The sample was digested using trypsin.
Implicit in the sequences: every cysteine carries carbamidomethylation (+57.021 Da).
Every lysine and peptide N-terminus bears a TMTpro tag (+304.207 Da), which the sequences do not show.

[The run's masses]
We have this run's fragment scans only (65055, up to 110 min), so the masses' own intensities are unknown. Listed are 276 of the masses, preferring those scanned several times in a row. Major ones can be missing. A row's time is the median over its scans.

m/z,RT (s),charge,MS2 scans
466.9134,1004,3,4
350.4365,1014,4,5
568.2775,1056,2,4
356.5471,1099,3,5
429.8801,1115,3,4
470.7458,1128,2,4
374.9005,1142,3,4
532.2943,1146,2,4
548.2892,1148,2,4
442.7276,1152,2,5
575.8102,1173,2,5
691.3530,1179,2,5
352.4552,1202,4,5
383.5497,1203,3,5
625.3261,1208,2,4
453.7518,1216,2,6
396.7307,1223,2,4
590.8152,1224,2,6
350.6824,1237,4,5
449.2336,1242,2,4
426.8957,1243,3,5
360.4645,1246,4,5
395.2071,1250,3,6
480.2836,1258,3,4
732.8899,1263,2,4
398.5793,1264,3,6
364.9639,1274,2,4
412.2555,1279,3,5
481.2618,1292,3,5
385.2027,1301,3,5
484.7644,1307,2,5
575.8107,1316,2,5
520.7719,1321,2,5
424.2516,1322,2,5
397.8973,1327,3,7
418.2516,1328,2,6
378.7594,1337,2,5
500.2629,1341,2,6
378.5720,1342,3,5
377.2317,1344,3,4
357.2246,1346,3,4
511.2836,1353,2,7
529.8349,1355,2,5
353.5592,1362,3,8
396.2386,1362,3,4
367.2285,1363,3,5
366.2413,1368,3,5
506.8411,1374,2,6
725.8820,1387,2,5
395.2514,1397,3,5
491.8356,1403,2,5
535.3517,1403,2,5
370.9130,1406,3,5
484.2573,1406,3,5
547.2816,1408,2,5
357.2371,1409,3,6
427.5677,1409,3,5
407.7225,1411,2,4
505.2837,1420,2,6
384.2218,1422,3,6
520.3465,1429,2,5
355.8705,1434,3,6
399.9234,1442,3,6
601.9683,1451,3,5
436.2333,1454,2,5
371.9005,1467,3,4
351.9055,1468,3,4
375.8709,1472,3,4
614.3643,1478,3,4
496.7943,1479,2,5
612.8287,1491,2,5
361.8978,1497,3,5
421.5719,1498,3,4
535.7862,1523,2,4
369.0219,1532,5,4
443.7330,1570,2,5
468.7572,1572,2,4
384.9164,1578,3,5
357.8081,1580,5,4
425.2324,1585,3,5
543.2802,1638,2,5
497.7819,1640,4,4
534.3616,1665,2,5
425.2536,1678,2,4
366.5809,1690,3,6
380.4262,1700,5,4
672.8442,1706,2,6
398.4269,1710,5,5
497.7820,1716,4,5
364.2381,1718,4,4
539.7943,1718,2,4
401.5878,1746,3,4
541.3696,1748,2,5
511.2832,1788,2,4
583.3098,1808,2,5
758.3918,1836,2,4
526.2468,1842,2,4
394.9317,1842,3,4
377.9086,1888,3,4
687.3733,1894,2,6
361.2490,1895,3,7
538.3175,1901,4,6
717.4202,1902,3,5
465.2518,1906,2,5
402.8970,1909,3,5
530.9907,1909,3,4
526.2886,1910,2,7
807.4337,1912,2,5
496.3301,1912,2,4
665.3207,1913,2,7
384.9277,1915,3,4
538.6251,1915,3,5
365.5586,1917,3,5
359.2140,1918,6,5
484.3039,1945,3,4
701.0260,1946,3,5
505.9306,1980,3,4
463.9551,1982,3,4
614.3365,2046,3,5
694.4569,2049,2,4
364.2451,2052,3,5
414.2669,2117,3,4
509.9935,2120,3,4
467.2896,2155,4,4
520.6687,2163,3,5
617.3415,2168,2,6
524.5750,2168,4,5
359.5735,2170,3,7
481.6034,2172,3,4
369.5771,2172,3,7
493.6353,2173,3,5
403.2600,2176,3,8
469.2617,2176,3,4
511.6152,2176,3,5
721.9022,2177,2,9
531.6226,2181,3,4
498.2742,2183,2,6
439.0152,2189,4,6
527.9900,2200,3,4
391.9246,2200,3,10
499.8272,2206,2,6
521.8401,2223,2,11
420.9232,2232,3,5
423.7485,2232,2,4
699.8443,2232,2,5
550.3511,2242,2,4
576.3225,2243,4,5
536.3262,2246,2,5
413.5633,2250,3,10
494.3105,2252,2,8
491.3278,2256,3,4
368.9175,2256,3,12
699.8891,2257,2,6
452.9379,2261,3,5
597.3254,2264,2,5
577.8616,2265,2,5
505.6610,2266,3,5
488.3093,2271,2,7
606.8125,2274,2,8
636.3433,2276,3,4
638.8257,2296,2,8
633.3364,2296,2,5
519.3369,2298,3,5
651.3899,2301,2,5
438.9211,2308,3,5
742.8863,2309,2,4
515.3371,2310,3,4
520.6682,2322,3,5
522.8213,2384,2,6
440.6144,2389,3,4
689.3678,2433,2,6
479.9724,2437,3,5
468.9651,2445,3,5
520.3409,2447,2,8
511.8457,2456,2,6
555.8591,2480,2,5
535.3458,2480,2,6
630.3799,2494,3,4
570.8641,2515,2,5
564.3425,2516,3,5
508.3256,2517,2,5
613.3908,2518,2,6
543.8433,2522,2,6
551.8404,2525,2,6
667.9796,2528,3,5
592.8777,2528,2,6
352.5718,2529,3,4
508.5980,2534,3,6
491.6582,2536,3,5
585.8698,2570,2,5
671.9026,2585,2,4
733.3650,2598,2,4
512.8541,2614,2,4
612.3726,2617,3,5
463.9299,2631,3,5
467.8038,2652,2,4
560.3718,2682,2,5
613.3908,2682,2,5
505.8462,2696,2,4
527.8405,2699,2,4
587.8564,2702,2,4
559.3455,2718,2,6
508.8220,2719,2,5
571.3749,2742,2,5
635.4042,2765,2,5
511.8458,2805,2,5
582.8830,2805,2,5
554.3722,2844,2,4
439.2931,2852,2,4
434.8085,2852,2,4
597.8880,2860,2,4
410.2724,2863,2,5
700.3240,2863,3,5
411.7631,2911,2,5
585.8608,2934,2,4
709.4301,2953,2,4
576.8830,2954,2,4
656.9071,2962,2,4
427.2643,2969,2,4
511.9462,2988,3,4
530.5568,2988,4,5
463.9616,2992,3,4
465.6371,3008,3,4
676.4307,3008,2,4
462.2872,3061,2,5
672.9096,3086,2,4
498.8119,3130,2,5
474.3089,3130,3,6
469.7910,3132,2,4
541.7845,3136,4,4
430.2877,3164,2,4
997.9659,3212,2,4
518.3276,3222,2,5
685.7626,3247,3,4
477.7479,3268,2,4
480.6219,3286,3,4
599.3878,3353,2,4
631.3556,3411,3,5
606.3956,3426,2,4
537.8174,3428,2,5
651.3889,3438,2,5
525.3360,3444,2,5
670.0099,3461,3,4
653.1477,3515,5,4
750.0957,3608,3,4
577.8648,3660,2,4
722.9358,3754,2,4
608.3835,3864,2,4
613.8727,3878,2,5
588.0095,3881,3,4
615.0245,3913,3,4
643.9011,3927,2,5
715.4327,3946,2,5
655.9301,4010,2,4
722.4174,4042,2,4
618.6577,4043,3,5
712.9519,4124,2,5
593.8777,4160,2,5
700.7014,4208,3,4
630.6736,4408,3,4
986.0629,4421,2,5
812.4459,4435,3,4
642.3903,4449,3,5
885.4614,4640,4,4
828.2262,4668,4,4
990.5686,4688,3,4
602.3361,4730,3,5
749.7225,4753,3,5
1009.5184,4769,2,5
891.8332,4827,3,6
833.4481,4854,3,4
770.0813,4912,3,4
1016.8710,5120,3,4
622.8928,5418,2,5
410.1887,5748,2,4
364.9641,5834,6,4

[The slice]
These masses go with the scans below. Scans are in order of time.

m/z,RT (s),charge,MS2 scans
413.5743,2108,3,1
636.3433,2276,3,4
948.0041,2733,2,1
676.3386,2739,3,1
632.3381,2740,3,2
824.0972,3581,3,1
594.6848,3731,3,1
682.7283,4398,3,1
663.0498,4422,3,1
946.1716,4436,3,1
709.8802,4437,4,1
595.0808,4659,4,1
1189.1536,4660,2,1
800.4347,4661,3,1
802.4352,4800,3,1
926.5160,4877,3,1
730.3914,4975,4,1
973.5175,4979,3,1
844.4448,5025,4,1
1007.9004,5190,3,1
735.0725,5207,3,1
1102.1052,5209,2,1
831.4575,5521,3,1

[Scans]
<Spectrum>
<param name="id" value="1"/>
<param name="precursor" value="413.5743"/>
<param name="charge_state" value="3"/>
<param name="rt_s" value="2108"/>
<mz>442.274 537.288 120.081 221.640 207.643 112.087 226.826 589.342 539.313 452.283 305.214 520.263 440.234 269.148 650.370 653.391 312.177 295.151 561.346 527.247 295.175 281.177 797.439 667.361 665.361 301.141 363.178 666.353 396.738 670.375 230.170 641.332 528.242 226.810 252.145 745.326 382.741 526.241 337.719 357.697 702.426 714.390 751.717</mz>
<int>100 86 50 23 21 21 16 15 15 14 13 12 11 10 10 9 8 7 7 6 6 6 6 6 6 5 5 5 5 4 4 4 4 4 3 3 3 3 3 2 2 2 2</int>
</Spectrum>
Top hit: HFLPQHR
Assignment confidence: near certain, 99%
Fragment assignments: 112.087 (Imm-R-17) | 120.081 (Imm-F) | 221.640 (b_1(2+)) | 269.148 (y_4(2+)) | 295.151 (y_2-17) | 295.175 (b_2(2+)) | 305.214 (tag ion) | 312.177 (y_2) | 363.178 (internal PQH) | 440.234 (y_3) | 442.274 (b_1) | 520.263 (y_4-17) | 537.288 (y_4) | 561.346 (a_2) | 589.342 (b_2) | 650.370 (y_5) | 702.426 (b_3) | 797.439 (y_6)

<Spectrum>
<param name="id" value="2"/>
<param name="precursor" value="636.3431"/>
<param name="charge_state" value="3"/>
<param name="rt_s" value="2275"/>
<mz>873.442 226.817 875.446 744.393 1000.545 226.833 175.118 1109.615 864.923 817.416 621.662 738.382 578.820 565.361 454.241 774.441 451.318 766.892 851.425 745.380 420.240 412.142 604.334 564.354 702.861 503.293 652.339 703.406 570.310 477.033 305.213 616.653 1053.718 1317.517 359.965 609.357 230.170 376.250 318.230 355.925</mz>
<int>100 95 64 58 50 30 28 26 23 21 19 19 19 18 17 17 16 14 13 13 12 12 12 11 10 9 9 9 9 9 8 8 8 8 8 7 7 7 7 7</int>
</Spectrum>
Top hit: DTTERPEAVTAGTVR
Assignment confidence: near certain, 99%
Fragment assignments: 175.118 (y_1) | 305.213 (tag ion) | 420.240 (b_1) | 454.241 (b_5(2+)) | 503.293 (y_5) | 570.310 (y_11-17(2+)) | 578.820 (y_11(2+)) | 604.334 (y_6) | 652.339 (b_9(2+)) | 702.861 (b_10(2+)) | 703.406 (y_7) | 738.382 (b_11(2+)) | 744.393 (y_14(2+)) | 766.892 (b_12(2+)) | 774.441 (y_8) | 817.416 (b_13(2+)) | 1000.545 (y_10)

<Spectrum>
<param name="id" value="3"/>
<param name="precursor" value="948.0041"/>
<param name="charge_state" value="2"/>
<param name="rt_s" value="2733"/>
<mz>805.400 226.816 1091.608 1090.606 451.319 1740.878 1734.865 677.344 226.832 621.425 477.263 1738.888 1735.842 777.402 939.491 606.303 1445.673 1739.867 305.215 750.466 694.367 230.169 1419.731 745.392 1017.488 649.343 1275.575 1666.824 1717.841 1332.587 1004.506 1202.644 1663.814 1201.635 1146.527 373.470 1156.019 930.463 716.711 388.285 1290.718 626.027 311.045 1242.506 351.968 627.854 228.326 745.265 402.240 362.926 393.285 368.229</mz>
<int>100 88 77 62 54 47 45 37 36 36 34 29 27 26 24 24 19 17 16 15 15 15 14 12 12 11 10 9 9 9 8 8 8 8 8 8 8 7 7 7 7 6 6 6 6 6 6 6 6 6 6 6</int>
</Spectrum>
Top hit: GDEAQPNEEGLK
Assignment confidence: near certain, 99%
Fragment assignments: 305.215 (tag ion) | 451.319 (y_1) | 477.263 (b_2) | 606.303 (b_3) | 621.425 (y_3) | 649.343 (a_4) | 677.344 (b_4) | 750.466 (y_4) | 777.402 (a_5) | 805.400 (b_5) | 939.491 (parent-17(2+)) | 1090.606 (y_7) | 1091.608 (y_7 iso1) | 1201.635 (y_8-17) | 1202.644 (y_8-17 iso1)

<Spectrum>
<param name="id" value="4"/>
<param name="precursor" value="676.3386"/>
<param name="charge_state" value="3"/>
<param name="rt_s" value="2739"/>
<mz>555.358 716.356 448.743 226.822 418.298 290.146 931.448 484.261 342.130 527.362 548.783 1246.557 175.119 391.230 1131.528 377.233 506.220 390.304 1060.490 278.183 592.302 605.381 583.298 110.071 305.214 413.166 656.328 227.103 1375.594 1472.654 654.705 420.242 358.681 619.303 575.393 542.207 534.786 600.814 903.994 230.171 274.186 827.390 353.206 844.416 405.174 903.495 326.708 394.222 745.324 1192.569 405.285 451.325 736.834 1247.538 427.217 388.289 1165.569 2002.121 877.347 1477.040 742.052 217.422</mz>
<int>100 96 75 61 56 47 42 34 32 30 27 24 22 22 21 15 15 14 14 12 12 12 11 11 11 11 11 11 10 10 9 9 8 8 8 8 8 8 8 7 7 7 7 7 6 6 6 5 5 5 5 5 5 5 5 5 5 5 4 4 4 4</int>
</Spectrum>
Top hit: LHPEDAESQPLTDDR
Assignment confidence: near certain, 99%
Fragment assignments: 110.071 (Imm-H) | 175.119 (y_1) | 227.103 (internal PE) | 278.183 (b_2(2+)) | 290.146 (y_2) | 305.214 (tag ion) | 326.708 (b_3(2+)) | 342.130 (internal PED) | 358.681 (y_6(2+)) | 390.304 (a_1) | 391.230 (b_4(2+)) | 405.174 (y_3) | 413.166 (internal PEDA) | 418.298 (b_1) | 427.217 (internal PLTD) | 448.743 (b_5(2+)) | 484.261 (b_6(2+)) | 506.220 (y_4) | 527.362 (a_2) | 542.207 (internal PEDAE) | 548.783 (b_7(2+)) | 555.358 (b_2) | 583.298 (b_8-18(2+)) | 592.302 (b_8(2+)) | 619.303 (y_5) | 656.328 (b_9(2+)) | 716.356 (y_6) | 736.834 (y_13(2+)) | 827.390 (y_7-17) | 844.416 (y_7) | 931.448 (y_8) | 1060.490 (y_9) | 1131.528 (y_10) | 1165.569 (b_8-18) | 1246.557 (y_11) | 1375.594 (y_12) | 1472.654 (y_13)

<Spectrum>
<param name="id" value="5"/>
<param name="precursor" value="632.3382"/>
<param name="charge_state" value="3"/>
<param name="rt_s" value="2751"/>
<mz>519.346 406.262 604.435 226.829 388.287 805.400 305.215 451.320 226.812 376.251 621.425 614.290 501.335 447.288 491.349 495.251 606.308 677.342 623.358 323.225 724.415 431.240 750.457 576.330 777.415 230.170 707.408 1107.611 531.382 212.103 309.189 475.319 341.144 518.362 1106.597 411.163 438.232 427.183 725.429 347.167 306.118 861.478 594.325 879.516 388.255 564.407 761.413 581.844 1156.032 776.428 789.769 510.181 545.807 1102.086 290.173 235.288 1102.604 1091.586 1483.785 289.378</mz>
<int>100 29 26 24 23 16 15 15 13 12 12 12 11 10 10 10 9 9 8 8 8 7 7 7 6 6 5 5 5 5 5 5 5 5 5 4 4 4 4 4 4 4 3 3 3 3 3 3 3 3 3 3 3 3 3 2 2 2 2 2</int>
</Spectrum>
The same neutral mass as scan 3, at another charge and at about the same time. Shared peaks include scan 3's b_3, b_4, b_5, y_1 and y_3.
Top hit: GDEAQPNEEGLK
Assignment confidence: very likely, 90%
Fragment assignments: 305.215 (tag ion) | 451.320 (y_1) | 545.807 (y_7(2+)) | 564.407 (y_2) | 606.308 (b_3) | 621.425 (y_3) | 677.342 (b_4) | 805.400 (b_5) | 879.516 (y_5)

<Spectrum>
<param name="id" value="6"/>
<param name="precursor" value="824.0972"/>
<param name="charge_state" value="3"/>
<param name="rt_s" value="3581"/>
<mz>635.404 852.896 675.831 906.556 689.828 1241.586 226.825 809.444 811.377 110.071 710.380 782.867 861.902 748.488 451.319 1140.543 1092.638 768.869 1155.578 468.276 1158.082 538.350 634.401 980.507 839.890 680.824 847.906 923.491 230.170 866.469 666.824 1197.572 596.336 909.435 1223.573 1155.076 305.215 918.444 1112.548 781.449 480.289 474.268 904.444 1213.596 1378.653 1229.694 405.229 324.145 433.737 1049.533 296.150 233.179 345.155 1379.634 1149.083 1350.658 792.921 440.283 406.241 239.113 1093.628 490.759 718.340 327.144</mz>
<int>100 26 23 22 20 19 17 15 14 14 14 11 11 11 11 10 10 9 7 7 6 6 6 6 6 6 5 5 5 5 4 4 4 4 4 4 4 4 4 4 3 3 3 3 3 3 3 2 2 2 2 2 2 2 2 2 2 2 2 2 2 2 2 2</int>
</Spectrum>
Top hit: YQNVGGGCTHWGTIPSK
Assignment confidence: near certain, 99%
Fragment assignments: 110.071 (Imm-H) | 239.113 (internal TH) | 296.150 (internal HW-28) | 305.215 (tag ion) | 324.145 (internal HW) | 327.144 (internal WGT-18) | 345.155 (internal WGT) | 440.283 (a_1) | 451.319 (y_1) | 468.276 (b_1) | 538.350 (y_2) | 596.336 (b_2) | 635.404 (y_3) | 680.824 (b_10-18(2+)) | 689.828 (b_10(2+)) | 710.380 (b_3) | 748.488 (y_4) | 781.449 (a_4) | 782.867 (b_11(2+)) | 809.444 (b_4) | 811.377 (b_12(2+)) | 852.896 (b_13-18(2+)) | 861.902 (b_13(2+)) | 866.469 (b_5) | 906.556 (y_6) | 909.435 (b_14-18(2+)) | 918.444 (b_14(2+)) | 923.491 (b_6) | 980.507 (b_7) | 1092.638 (y_7) | 1112.548 (a_8) | 1140.543 (b_8) | 1213.596 (a_9) | 1223.573 (b_9-18) | 1229.694 (y_8) | 1241.586 (b_9) | 1350.658 (a_10) | 1378.653 (b_10)

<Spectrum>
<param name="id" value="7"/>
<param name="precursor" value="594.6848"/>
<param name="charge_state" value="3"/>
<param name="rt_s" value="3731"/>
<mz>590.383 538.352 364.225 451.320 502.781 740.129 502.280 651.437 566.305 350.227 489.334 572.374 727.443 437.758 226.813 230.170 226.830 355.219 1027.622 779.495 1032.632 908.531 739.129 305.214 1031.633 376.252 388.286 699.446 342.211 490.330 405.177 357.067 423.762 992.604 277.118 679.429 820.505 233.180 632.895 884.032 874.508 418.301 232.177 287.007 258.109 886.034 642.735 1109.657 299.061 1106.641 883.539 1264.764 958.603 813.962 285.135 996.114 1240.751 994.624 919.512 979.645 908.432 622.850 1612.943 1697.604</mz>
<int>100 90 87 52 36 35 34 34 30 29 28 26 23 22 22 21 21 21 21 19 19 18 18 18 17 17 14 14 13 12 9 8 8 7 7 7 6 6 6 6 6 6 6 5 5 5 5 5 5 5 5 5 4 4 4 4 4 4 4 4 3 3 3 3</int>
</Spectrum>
Top hit: ALTHFEQISK
Assignment confidence: near certain, 99%
Fragment assignments: 258.109 (internal EQ) | 277.118 (internal FE) | 285.135 (internal HF) | 305.214 (tag ion) | 355.219 (b_4-18(2+)) | 364.225 (b_4(2+)) | 376.252 (b_1) | 405.177 (internal FEQ) | 437.758 (b_5(2+)) | 451.320 (y_1) | 489.334 (b_2) | 502.280 (b_6(2+)) | 502.781 (b_6(2+) iso1) | 538.352 (y_2) | 566.305 (b_7(2+)) | 572.374 (b_3-18) | 590.383 (b_3) | 622.850 (b_8(2+)) | 651.437 (y_3) | 699.446 (a_4) | 727.443 (b_4) | 779.495 (y_4) | 874.508 (b_5) | 908.531 (y_5)

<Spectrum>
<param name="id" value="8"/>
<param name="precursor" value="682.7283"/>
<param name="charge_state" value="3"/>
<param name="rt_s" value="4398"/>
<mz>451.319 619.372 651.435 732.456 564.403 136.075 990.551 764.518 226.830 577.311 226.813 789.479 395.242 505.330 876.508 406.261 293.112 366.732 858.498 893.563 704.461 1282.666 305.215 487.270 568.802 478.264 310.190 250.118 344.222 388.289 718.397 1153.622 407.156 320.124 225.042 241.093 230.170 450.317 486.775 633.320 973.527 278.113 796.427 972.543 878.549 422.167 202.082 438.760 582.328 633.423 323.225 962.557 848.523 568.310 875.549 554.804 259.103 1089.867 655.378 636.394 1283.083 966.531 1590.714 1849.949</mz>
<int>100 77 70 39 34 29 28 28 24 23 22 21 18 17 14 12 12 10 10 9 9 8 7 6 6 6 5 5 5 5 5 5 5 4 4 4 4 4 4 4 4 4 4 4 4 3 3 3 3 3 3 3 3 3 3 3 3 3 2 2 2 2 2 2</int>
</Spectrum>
Top hit: TVNIGSNYEISIK
Assignment confidence: near certain, 99%
Fragment assignments: 136.075 (Imm-Y) | 202.082 (internal SN) | 241.093 (internal GSN-18) | 250.118 (internal NY-28) | 259.103 (internal GSN) | 278.113 (internal NY) | 293.112 (internal YE) | 305.215 (tag ion) | 406.261 (b_1) | 407.156 (internal NYE) | 422.167 (internal GSNY) | 451.319 (y_1) | 505.330 (b_2) | 564.403 (y_2) | 619.372 (b_3) | 633.423 (y_3-18) | 651.435 (y_3) | 704.461 (a_4) | 732.456 (b_4) | 764.518 (y_4) | 789.479 (b_5) | 858.498 (b_6-18) | 875.549 (y_5-18) | 876.508 (b_6) | 893.563 (y_5) | 962.557 (a_7) | 972.543 (b_7-18) | 973.527 (b_7-17) | 990.551 (b_7) | 1153.622 (b_8) | 1282.666 (b_9)

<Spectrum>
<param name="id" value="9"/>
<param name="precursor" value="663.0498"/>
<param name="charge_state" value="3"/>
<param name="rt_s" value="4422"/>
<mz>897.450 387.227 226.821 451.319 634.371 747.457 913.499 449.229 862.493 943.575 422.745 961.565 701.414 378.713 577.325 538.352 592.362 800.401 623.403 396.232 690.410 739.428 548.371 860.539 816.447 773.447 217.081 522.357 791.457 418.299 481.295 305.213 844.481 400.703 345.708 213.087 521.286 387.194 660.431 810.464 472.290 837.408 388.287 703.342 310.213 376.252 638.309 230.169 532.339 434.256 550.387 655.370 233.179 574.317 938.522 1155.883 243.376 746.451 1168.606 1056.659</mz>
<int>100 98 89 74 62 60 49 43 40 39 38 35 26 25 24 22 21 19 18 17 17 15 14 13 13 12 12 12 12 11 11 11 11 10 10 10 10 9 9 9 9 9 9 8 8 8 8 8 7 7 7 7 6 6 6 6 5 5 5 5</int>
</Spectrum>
Top hit: ASNLTAVIPDYSK
Assignment confidence: near certain, 99%
Fragment assignments: 305.213 (tag ion) | 310.213 (internal VIP) | 376.252 (b_1) | 451.319 (y_1) | 538.352 (y_2) | 577.325 (b_3) | 690.410 (b_4) | 701.414 (y_3) | 773.447 (b_5-18) | 791.457 (b_5) | 816.447 (y_4) | 844.481 (b_6-18) | 862.493 (b_6) | 913.499 (y_5) | 961.565 (b_7)

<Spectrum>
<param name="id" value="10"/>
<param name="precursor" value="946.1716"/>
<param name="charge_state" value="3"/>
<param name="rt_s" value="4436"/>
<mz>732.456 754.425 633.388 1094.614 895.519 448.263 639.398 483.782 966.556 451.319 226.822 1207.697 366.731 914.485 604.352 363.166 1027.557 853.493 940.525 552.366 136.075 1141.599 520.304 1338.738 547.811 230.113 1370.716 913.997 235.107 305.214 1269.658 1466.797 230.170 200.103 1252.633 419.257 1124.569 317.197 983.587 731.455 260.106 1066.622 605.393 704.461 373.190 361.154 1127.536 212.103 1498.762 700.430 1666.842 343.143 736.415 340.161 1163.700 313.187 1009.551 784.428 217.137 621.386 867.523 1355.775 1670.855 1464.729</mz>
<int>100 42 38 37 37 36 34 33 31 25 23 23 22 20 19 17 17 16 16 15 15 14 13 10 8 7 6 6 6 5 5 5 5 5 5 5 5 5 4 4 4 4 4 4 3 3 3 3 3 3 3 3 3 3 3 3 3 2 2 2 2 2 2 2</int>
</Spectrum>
Top hit: NTLVYAQLMQTQNSSVDSTK
Assignment confidence: near certain, 99%
Fragment assignments: 136.075 (Imm-Y) | 200.103 (internal AQ) | 212.103 (internal QT-18) | 230.113 (internal QT) | 235.107 (internal YA) | 260.106 (internal MQ) | 305.214 (tag ion) | 313.187 (internal AQL) | 343.143 (internal MQT-18) | 361.154 (internal MQT) | 363.166 (internal YAQ) | 373.190 (internal QLM) | 419.257 (b_1) | 451.319 (y_1) | 520.304 (b_2) | 552.366 (y_2) | 605.393 (a_3) | 621.386 (y_3-18) | 633.388 (b_3) | 639.398 (y_3) | 704.461 (a_4) | 732.456 (b_4) | 736.415 (y_4-18) | 754.425 (y_4) | 853.493 (y_5) | 867.523 (a_5) | 895.519 (b_5) | 940.525 (y_6) | 966.556 (b_6) | 1009.551 (y_7-18) | 1027.557 (y_7) | 1066.622 (a_7) | 1094.614 (b_7) | 1124.569 (y_8-17) | 1141.599 (y_8) | 1207.697 (b_8) | 1252.633 (y_9-17) | 1269.658 (y_9) | 1338.738 (b_9) | 1370.716 (y_10) | 1466.797 (b_10) | 1498.762 (y_11)

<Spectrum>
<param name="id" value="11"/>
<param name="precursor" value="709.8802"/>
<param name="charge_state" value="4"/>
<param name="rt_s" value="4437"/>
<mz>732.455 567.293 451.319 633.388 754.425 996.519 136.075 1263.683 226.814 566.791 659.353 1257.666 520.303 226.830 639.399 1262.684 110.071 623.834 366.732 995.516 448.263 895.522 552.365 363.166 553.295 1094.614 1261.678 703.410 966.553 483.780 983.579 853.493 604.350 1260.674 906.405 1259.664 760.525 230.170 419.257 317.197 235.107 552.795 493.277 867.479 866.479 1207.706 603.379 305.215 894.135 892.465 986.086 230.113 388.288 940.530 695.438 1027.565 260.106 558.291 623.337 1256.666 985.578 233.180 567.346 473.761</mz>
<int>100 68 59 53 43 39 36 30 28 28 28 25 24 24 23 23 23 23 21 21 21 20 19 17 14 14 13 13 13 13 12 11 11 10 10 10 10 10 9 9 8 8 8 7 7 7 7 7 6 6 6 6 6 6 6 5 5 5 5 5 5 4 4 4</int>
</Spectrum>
The same neutral mass as scan 10, in a different charge state and at about the same time. Shared peaks include that scan's b_8, y_1, y_2, y_3, y_4, y_5, y_6 and y_7.
Top hit: NTLVYAQLMQTQNSSVDSTK
Assignment confidence: near certain, 99%
Fragment assignments: 136.075 (Imm-Y) | 305.215 (tag ion) | 363.166 (internal YAQ) | 419.257 (b_1) | 451.319 (y_1) | 520.303 (b_2) | 552.365 (y_2) | 633.388 (b_3) | 639.399 (y_3) | 732.455 (b_4) | 754.425 (y_4) | 853.493 (y_5) | 895.522 (b_5) | 940.530 (y_6) | 966.553 (b_6) | 1027.565 (y_7) | 1094.614 (b_7) | 1207.706 (b_8)

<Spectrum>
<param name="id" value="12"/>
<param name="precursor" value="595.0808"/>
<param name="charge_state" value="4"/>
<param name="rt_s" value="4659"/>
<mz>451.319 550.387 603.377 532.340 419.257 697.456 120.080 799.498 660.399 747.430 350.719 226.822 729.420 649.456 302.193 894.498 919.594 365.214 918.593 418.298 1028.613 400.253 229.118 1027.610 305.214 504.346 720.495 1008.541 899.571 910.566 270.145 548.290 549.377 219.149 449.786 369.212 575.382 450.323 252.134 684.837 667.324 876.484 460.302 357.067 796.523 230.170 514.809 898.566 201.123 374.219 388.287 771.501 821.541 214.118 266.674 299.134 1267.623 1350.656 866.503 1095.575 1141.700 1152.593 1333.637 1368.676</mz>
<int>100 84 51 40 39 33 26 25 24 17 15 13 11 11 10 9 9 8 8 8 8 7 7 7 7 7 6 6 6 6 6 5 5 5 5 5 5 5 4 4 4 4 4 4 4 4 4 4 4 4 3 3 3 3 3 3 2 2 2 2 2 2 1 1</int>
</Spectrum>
Top hit: NIQSFNSGDTVNVFVK
Assignment confidence: near certain, 99%
Fragment assignments: 120.080 (Imm-F) | 201.123 (internal TV) | 214.118 (internal VN) | 305.214 (tag ion) | 419.257 (b_1) | 451.319 (y_1) | 504.346 (a_2) | 532.340 (b_2) | 550.387 (y_2) | 660.399 (b_3) | 697.456 (y_3) | 729.420 (b_4-18) | 747.430 (b_4) | 796.523 (y_4) | 866.503 (a_5) | 876.484 (b_5-18) | 894.498 (b_5) | 910.566 (y_5) | 1008.541 (b_6) | 1095.575 (b_7) | 1152.593 (b_8) | 1267.623 (b_9) | 1350.656 (b_10-18) | 1368.676 (b_10)
Probable co-eluting peptide: INAPVVEISTQPTAVVK (4+), giving 603.377 (b_3) | 649.456 (y_3) | 720.495 (y_4) | 799.498 (b_5) | 821.541 (y_5) | 898.566 (b_6) | 918.593 (y_6) | 1027.610 (b_7)

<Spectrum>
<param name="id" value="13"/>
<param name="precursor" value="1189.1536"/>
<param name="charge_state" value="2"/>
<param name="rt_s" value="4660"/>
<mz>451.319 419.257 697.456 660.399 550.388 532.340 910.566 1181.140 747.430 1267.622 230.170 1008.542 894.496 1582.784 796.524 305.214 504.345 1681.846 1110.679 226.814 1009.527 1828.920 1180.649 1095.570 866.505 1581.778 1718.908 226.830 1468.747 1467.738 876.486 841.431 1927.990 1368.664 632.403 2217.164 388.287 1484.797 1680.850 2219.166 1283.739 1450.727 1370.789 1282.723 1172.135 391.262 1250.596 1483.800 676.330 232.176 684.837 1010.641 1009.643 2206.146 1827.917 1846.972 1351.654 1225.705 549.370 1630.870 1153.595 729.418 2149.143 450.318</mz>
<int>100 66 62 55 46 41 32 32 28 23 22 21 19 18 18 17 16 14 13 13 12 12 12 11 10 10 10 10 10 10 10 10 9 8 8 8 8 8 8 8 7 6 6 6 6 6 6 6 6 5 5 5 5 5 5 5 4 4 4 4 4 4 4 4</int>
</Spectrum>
Same neutral mass as scan 12, in a different charge state and at about the same time. Recurring here: scan 12's b_7, b_9, b_10, y_1, y_2, y_3, y_4 and y_5.
Top hit: NIQSFNSGDTVNVFVK
Assignment confidence: near certain, 99%
Fragment assignments: 305.214 (tag ion) | 391.262 (a_1) | 419.257 (b_1) | 451.319 (y_1) | 504.345 (a_2) | 532.340 (b_2) | 550.388 (y_2) | 632.403 (a_3) | 660.399 (b_3) | 697.456 (y_3) | 729.418 (b_4-18) | 747.430 (b_4) | 796.524 (y_4) | 866.505 (a_5) | 876.486 (b_5-18) | 894.496 (b_5) | 910.566 (y_5) | 1008.542 (b_6) | 1009.643 (y_6) | 1010.641 (y_6 iso1) | 1095.570 (b_7) | 1110.679 (y_7) | 1180.649 (parent-17(2+)) | 1225.705 (y_8) | 1250.596 (b_9-17) | 1267.622 (b_9) | 1282.723 (y_9) | 1351.654 (b_10-17) | 1368.664 (b_10) | 1467.738 (b_11) | 1468.747 (b_11 iso1) | 1483.800 (y_11) | 1484.797 (y_11 iso1) | 1581.778 (b_12) | 1582.784 (b_12 iso1) | 1630.870 (y_12) | 1680.850 (b_13) | 1681.846 (b_13 iso1) | 1827.917 (b_14)

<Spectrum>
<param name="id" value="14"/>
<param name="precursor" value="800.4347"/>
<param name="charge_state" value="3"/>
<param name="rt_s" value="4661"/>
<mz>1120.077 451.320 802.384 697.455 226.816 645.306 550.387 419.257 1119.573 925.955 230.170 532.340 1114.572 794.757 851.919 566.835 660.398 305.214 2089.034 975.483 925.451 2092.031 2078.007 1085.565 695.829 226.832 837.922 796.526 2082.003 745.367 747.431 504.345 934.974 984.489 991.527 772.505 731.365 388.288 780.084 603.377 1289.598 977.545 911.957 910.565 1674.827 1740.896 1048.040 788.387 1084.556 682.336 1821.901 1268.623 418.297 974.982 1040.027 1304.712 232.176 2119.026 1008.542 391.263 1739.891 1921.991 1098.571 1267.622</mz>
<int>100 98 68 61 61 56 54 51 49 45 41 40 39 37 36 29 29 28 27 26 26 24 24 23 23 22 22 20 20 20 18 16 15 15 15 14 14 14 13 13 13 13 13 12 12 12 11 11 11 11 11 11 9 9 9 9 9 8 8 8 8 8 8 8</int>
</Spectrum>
Compared with scan 12, the neutral mass is about 21.99 Da heavier. Recurring here: scan 12's b_3, b_4, b_6, y_1, y_2, y_3, y_4 and y_5. Shifted by that mass: scan 12's b_9 to 1289.598.
Top hit: NIQSFNSGDTVNVFVK, carrying a sodium ion in place of a proton (+21.982 Da) at an undetermined site
Assignment confidence: very likely, 90%
Fragment assignments: 305.214 (tag ion) | 391.263 (a_1) | 419.257 (b_1) | 451.320 (y_1) | 504.345 (a_2) | 532.340 (b_2) | 550.387 (y_2) | 660.398 (b_3) | 697.455 (y_3) | 747.431 (b_4) | 794.757 (parent-17(3+)) | 796.526 (y_4) | 910.565 (y_5) | 925.955 (y_14-17(2+)) | 1008.542 (b_6) | 1289.598 (b_9) | 1304.712 (y_9) | 1739.891 (y_13) | 1740.896 (y_13 iso1)

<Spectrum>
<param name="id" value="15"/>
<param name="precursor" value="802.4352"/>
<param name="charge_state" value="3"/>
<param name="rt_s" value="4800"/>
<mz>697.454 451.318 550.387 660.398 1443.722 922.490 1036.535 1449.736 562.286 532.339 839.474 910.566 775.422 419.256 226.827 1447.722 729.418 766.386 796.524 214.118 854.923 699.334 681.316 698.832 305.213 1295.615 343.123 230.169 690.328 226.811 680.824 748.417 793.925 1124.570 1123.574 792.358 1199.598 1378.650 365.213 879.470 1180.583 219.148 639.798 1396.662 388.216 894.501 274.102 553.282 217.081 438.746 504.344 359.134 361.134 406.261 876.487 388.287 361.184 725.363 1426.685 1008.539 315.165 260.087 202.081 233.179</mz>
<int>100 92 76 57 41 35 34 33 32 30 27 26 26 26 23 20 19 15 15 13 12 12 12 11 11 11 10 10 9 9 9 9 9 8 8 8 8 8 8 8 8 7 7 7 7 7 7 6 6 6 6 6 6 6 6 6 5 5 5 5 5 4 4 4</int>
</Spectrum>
Compared with scan 12, this peptide measures about 27.99 Da heavier. Shared peaks include scan 12's b_1, b_2, b_3, y_1, y_2, y_3, y_4 and y_5. Shifted by that mass: scan 12's b_4 to 775.422, b_5 to 922.490, b_6 to 1036.535, b_7 to 1123.574, b_8 to 1180.583.
Top hit: NIQS(+27.99)FNSGDTVNVFVK
Assignment confidence: likely, 80%
Alternatives: NIQSFNS(+27.99)GDTVNVFVK, long shot, 10%
The doubt is over which residue is modified.
Fragment assignments (top candidate): 202.081 (internal NS) | 214.118 (internal VN) | 217.081 (internal DT) | 260.087 (internal SGD) | 274.102 (internal GDT) | 305.213 (tag ion) | 315.165 (internal TVN) | 361.134 (internal SGDT) | 361.184 (internal NVF) | 419.256 (b_1) | 451.318 (y_1) | 504.344 (a_2) | 532.339 (b_2) | 550.387 (y_2) | 660.398 (b_3) | 697.454 (y_3) | 775.422 (b_4) | 796.524 (y_4) | 894.501 (a_5) | 910.566 (y_5) | 922.490 (b_5) | 1008.539 (a_6) | 1036.535 (b_6) | 1123.574 (b_7) | 1124.570 (b_7 iso1) | 1180.583 (b_8) | 1295.615 (b_9) | 1378.650 (b_10-18) | 1396.662 (b_10)

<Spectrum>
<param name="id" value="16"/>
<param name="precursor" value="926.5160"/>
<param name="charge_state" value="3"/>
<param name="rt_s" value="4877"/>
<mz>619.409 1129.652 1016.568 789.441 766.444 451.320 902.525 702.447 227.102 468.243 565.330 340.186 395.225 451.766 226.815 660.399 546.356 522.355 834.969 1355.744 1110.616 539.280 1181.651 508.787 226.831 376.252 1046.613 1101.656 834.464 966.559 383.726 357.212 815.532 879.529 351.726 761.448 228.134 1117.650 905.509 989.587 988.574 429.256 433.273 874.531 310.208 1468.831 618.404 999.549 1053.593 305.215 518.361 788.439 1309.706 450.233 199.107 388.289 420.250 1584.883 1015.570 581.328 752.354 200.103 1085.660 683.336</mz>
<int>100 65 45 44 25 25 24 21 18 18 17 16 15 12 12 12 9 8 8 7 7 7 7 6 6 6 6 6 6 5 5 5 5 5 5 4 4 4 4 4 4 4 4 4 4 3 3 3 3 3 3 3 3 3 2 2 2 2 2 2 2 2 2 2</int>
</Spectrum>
Top hit: AGLNEINLPELQAGSSIM(+15.99)PAK
Assignment confidence: near certain, 99%
Fragment assignments: 199.107 (internal PE-28) | 200.103 (internal QA) | 227.102 (internal PE) | 228.134 (internal LN) | 305.215 (tag ion) | 310.208 (y_3(2+)) | 340.186 (internal LPE) | 351.726 (y_4-64(2+)) | 376.252 (b_1) | 383.726 (y_4(2+)) | 433.273 (b_2) | 451.320 (y_1) | 468.243 (internal PELQ) | 518.361 (a_3) | 522.355 (y_2) | 539.280 (internal PELQA) | 546.356 (b_3) | 619.409 (y_3) | 660.399 (b_4) | 702.447 (y_4-64) | 761.448 (a_5) | 766.444 (y_4) | 789.441 (b_5) | 815.532 (y_5-64) | 874.531 (a_6) | 879.529 (y_5) | 902.525 (b_6) | 966.559 (y_6) | 988.574 (a_7) | 989.587 (y_7-64) | 999.549 (b_7-17) | 1016.568 (b_7) | 1046.613 (y_8-64) | 1053.593 (y_7) | 1101.656 (a_8) | 1110.616 (y_8) | 1117.650 (y_9-64) | 1129.652 (b_8) | 1181.651 (y_9) | 1309.706 (y_10) | 1355.744 (b_10) | 1468.831 (b_11) | 1584.883 (y_13-64)

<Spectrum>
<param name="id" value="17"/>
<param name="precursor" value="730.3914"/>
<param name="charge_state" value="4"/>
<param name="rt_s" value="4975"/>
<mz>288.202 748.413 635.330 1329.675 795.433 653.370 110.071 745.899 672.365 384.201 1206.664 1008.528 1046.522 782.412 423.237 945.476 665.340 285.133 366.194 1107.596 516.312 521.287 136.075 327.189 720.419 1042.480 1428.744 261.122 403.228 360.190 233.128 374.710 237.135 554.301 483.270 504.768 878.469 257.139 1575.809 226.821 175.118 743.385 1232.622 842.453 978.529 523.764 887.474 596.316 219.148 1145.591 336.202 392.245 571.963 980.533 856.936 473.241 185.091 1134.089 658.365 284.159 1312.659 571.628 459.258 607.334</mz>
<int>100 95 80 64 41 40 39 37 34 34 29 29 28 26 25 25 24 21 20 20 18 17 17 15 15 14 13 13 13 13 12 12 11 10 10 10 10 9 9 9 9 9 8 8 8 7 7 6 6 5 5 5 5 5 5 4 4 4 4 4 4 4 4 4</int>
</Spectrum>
Top hit: SENLPYVVHFVPSVTYEHIDLR
Assignment confidence: near certain, 99%
Fragment assignments: 110.071 (Imm-H) | 136.075 (Imm-Y) | 175.118 (y_1) | 185.091 (internal PS) | 233.128 (internal PY-28) | 237.135 (internal VH) | 257.139 (internal HF-28) | 261.122 (internal PY) | 284.159 (internal VPS) | 285.133 (internal HF) | 288.202 (y_2) | 327.189 (y_5(2+)) | 336.202 (internal VVH) | 360.190 (internal PYV) | 384.201 (internal VHF) | 392.245 (b_1) | 403.228 (y_3) | 459.258 (internal PYVV) | 473.241 (y_7(2+)) | 483.270 (internal VVHF) | 516.312 (y_4) | 521.287 (b_2) | 523.764 (y_8(2+)) | 571.628 (y_14(3+)) | 571.963 (y_14(3+) iso1) | 596.316 (internal PYVVH) | 607.334 (a_3) | 635.330 (b_3) | 653.370 (y_5) | 665.340 (y_11(2+)) | 672.365 (b_9(2+)) | 720.419 (a_4) | 743.385 (internal PYVVHF) | 745.899 (b_10(2+)) | 748.413 (b_4) | 782.412 (y_6) | 795.433 (b_11(2+)) | 856.936 (y_14(2+)) | 878.469 (b_13-18(2+)) | 887.474 (b_13(2+)) | 945.476 (y_7) | 978.529 (b_15-18(2+)) | 980.533 (a_6) | 1008.528 (b_6) | 1046.522 (y_8) | 1107.596 (b_7) | 1134.089 (y_19-17(2+)) | 1145.591 (y_9) | 1206.664 (b_8) | 1232.622 (y_10) | 1312.659 (y_11-17) | 1329.675 (y_11) | 1428.744 (y_12) | 1575.809 (y_13)

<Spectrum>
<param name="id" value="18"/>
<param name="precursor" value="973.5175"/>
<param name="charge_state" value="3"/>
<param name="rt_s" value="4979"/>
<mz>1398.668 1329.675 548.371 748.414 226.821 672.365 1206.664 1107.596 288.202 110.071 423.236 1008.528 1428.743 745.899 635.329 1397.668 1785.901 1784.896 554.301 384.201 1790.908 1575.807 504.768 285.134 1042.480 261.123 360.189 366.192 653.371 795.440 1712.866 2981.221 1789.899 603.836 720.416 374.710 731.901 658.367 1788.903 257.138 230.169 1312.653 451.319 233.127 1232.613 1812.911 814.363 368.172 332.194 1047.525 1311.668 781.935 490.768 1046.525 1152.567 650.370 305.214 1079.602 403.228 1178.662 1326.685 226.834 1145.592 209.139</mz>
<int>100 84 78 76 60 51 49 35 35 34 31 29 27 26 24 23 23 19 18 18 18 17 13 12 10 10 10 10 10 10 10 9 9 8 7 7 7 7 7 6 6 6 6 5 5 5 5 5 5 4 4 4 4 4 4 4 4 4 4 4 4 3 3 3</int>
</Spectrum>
The same neutral mass as scan 17, at another charge and at about the same time. Recurring here: that scan's y_3, y_5, y_8, y_9, y_10, y_11, y_12 and y_13.
Top hit: SENLPYVVHFVPSVTYEHIDLR
Assignment confidence: near certain, 99%
Fragment assignments: 110.071 (Imm-H) | 233.127 (internal PY-28) | 257.138 (internal HF-28) | 261.123 (internal PY) | 285.134 (internal HF) | 288.202 (y_2) | 305.214 (tag ion) | 360.189 (internal PYV) | 384.201 (internal VHF) | 403.228 (y_3) | 635.329 (b_3) | 653.371 (y_5) | 672.365 (b_9(2+)) | 720.416 (a_4) | 745.899 (b_10(2+)) | 748.414 (b_4) | 795.440 (b_11(2+)) | 1008.528 (b_6) | 1046.525 (y_8) | 1047.525 (y_8 iso1) | 1079.602 (a_7) | 1107.596 (b_7) | 1145.592 (y_9) | 1178.662 (a_8) | 1206.664 (b_8) | 1232.613 (y_10) | 1311.668 (y_11-18) | 1312.653 (y_11-17) | 1326.685 (b_9-17) | 1329.675 (y_11) | 1428.743 (y_12) | 1575.807 (y_13) | 1712.866 (y_14)

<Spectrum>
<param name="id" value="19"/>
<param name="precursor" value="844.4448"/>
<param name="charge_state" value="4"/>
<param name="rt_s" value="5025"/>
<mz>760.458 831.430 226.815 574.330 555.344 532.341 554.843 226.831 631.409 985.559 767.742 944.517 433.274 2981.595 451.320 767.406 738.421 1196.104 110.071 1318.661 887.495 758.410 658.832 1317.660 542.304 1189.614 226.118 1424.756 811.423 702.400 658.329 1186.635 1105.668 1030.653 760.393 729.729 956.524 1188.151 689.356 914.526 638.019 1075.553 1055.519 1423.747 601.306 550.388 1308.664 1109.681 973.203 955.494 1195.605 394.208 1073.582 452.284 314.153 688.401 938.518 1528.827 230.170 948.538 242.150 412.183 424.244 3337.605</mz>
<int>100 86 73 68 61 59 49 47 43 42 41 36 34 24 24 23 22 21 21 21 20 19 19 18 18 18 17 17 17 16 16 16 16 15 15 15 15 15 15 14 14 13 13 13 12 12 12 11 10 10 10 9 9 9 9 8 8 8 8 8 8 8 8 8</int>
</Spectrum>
Top hit: QVVEPGAPALHAIADHFGANMIAADGTLQR
Assignment confidence: near certain, 99%
Fragment assignments: 110.071 (Imm-H) | 226.118 (internal PGA) | 242.150 (internal LQ) | 394.208 (internal PGAPA) | 433.274 (b_1) | 532.341 (b_2) | 574.330 (y_5) | 631.409 (b_3) | 689.356 (y_6) | 702.400 (b_11(2+)) | 760.393 (y_7) | 760.458 (b_4) | 767.406 (b_20(3+)) | 767.742 (b_20(3+) iso1) | 831.430 (y_8) | 887.495 (b_15(2+)) | 914.526 (b_6) | 944.517 (y_9) | 985.559 (b_7) | 1075.553 (y_10) | 1195.605 (y_23(2+)) | 1196.104 (y_23(2+) iso1) | 1317.660 (y_13) | 1318.661 (y_13 iso1)

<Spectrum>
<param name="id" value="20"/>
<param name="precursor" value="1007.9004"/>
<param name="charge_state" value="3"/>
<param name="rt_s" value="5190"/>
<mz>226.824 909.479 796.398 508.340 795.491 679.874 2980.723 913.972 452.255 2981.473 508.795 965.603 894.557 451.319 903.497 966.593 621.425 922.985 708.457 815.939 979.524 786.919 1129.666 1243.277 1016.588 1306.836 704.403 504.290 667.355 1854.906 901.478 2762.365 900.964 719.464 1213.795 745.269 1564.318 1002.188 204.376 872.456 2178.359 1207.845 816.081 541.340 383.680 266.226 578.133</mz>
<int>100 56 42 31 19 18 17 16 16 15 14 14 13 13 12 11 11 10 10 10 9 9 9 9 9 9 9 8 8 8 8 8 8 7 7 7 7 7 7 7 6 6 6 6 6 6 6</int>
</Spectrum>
Top hit: HVYAQIINDVDGNTLVAVSSLGK
Assignment confidence: near certain, 99%
Fragment assignments: 451.319 (y_1) | 452.255 (b_5(2+)) | 508.340 (y_2) | 508.795 (b_6(2+)) | 541.340 (b_2) | 621.425 (y_3) | 679.874 (b_9(2+)) | 704.403 (b_3) | 708.457 (y_4) | 786.919 (b_11(2+)) | 795.491 (y_5) | 872.456 (b_13(2+)) | 894.557 (y_6) | 903.497 (b_5) | 913.972 (b_14-18(2+)) | 922.985 (b_14(2+)) | 965.603 (y_7) | 979.524 (b_15(2+)) | 1016.588 (b_6) | 1129.666 (b_7)

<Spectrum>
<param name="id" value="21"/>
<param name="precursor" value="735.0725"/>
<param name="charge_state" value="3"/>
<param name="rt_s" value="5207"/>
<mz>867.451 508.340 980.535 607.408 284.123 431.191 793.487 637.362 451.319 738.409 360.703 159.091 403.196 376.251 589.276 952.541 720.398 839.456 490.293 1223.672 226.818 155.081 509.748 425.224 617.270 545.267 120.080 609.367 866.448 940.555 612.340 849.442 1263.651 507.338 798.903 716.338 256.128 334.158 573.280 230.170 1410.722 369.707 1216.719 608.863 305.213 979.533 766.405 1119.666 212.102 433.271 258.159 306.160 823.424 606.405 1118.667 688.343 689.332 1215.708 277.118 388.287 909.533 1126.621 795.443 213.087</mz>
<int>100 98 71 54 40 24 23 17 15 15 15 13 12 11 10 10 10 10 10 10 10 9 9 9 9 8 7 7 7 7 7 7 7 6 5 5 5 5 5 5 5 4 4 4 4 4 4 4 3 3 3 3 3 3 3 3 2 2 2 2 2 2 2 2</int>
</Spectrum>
Top hit: AGGFTEIPGEFWVGK
Assignment confidence: near certain, 99%
Fragment assignments: 120.080 (Imm-F) | 155.081 (internal PG) | 159.091 (Imm-W) | 277.118 (internal EF) | 284.123 (internal PGE) | 305.213 (tag ion) | 376.251 (b_1) | 431.191 (internal PGEF) | 433.271 (b_2) | 451.319 (y_1) | 490.293 (b_3) | 508.340 (y_2) | 607.408 (y_3) | 609.367 (a_4) | 612.340 (y_8(2+)) | 617.270 (internal PGEFW) | 637.362 (b_4) | 716.338 (internal PGEFWV) | 720.398 (b_5-18) | 738.409 (b_5) | 793.487 (y_4) | 839.456 (a_6) | 849.442 (b_6-18) | 867.451 (b_6) | 940.555 (y_5) | 952.541 (a_7) | 980.535 (b_7) | 1126.621 (y_7) | 1223.672 (y_8) | 1263.651 (b_10) | 1410.722 (b_11)

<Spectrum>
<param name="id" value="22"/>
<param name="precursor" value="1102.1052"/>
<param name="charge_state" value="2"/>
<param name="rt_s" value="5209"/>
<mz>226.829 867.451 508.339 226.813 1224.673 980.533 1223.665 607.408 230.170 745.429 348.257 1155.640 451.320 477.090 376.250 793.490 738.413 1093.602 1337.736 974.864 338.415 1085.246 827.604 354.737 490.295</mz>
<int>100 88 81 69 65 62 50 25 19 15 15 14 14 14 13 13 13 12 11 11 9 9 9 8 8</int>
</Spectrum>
Same neutral mass as scan 21, in a different charge state and at about the same time. The peaks in common include scan 21's b_5, b_6, b_7, y_1, y_2, y_3, y_4 and y_8.
Top hit: AGGFTEIPGEFWVGK
Assignment confidence: near certain, 99%
Fragment assignments: 348.257 (a_1) | 376.250 (b_1) | 451.320 (y_1) | 490.295 (b_3) | 508.339 (y_2) | 607.408 (y_3) | 738.413 (b_5) | 793.490 (y_4) | 867.451 (b_6) | 980.533 (b_7) | 1093.602 (parent-17(2+)) | 1223.665 (y_8) | 1224.673 (y_8 iso1)

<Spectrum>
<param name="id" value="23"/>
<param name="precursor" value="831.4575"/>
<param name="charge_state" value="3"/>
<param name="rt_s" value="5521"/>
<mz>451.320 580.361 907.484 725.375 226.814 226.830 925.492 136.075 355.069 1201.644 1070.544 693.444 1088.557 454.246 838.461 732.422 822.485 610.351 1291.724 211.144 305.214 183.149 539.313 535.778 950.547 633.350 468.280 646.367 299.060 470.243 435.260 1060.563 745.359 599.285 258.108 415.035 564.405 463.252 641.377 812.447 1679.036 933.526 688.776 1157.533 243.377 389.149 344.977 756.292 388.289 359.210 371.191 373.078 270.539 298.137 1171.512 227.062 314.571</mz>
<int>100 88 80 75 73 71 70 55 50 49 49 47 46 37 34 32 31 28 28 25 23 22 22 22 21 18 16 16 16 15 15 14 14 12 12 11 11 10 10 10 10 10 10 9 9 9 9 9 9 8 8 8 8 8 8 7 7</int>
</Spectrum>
Top hit: YAADLSYLPLMQELEK
Assignment confidence: near certain, 99%
Fragment assignments: 136.075 (Imm-Y) | 183.149 (internal LP-28) | 211.144 (internal LP) | 258.108 (internal QE) | 305.214 (tag ion) | 371.191 (internal QEL) | 389.149 (internal MQE) | 451.320 (y_1) | 468.280 (b_1) | 470.243 (internal PLMQ) | 539.313 (b_2) | 580.361 (y_2) | 599.285 (internal PLMQE) | 610.351 (b_3) | 646.367 (y_8(2+)) | 693.444 (y_3) | 725.375 (b_4) | 822.485 (y_4) | 838.461 (b_5) | 907.484 (b_6-18) | 925.492 (b_6) | 933.526 (y_5-17) | 950.547 (y_5) | 1060.563 (a_7) | 1070.544 (b_7-18) | 1088.557 (b_7) | 1201.644 (b_8) | 1291.724 (y_8)

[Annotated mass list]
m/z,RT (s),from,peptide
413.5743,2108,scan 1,HFLPQHR
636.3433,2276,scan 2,DTTERPEAVTAGTVR
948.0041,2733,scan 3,GDEAQPNEEGLK
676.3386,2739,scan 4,LHPEDAESQPLTDDR
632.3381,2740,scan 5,GDEAQPNEEGLK
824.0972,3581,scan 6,YQNVGGGCTHWGTIPSK
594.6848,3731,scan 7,ALTHFEQISK
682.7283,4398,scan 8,TVNIGSNYEISIK
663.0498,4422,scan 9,ASNLTAVIPDYSK
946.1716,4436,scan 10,NTLVYAQLMQTQNSSVDSTK
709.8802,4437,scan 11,NTLVYAQLMQTQNSSVDSTK
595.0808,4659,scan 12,NIQSFNSGDTVNVFVK
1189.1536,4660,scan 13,NIQSFNSGDTVNVFVK
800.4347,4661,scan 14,"NIQSFNSGDTVNVFVK plus a sodium ion in place of a proton (+21.982 Da), site not determined"
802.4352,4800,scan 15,NIQS(+27.99)FNSGDTVNVFVK (site uncertain)
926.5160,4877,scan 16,AGLNEINLPELQAGSSIM(+15.99)PAK
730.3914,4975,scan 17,SENLPYVVHFVPSVTYEHIDLR
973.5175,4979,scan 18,SENLPYVVHFVPSVTYEHIDLR
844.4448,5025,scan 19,QVVEPGAPALHAIADHFGANMIAADGTLQR
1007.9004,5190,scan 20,HVYAQIINDVDGNTLVAVSSLGK
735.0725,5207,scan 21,AGGFTEIPGEFWVGK
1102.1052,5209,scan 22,AGGFTEIPGEFWVGK
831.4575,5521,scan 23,YAADLSYLPLMQELEK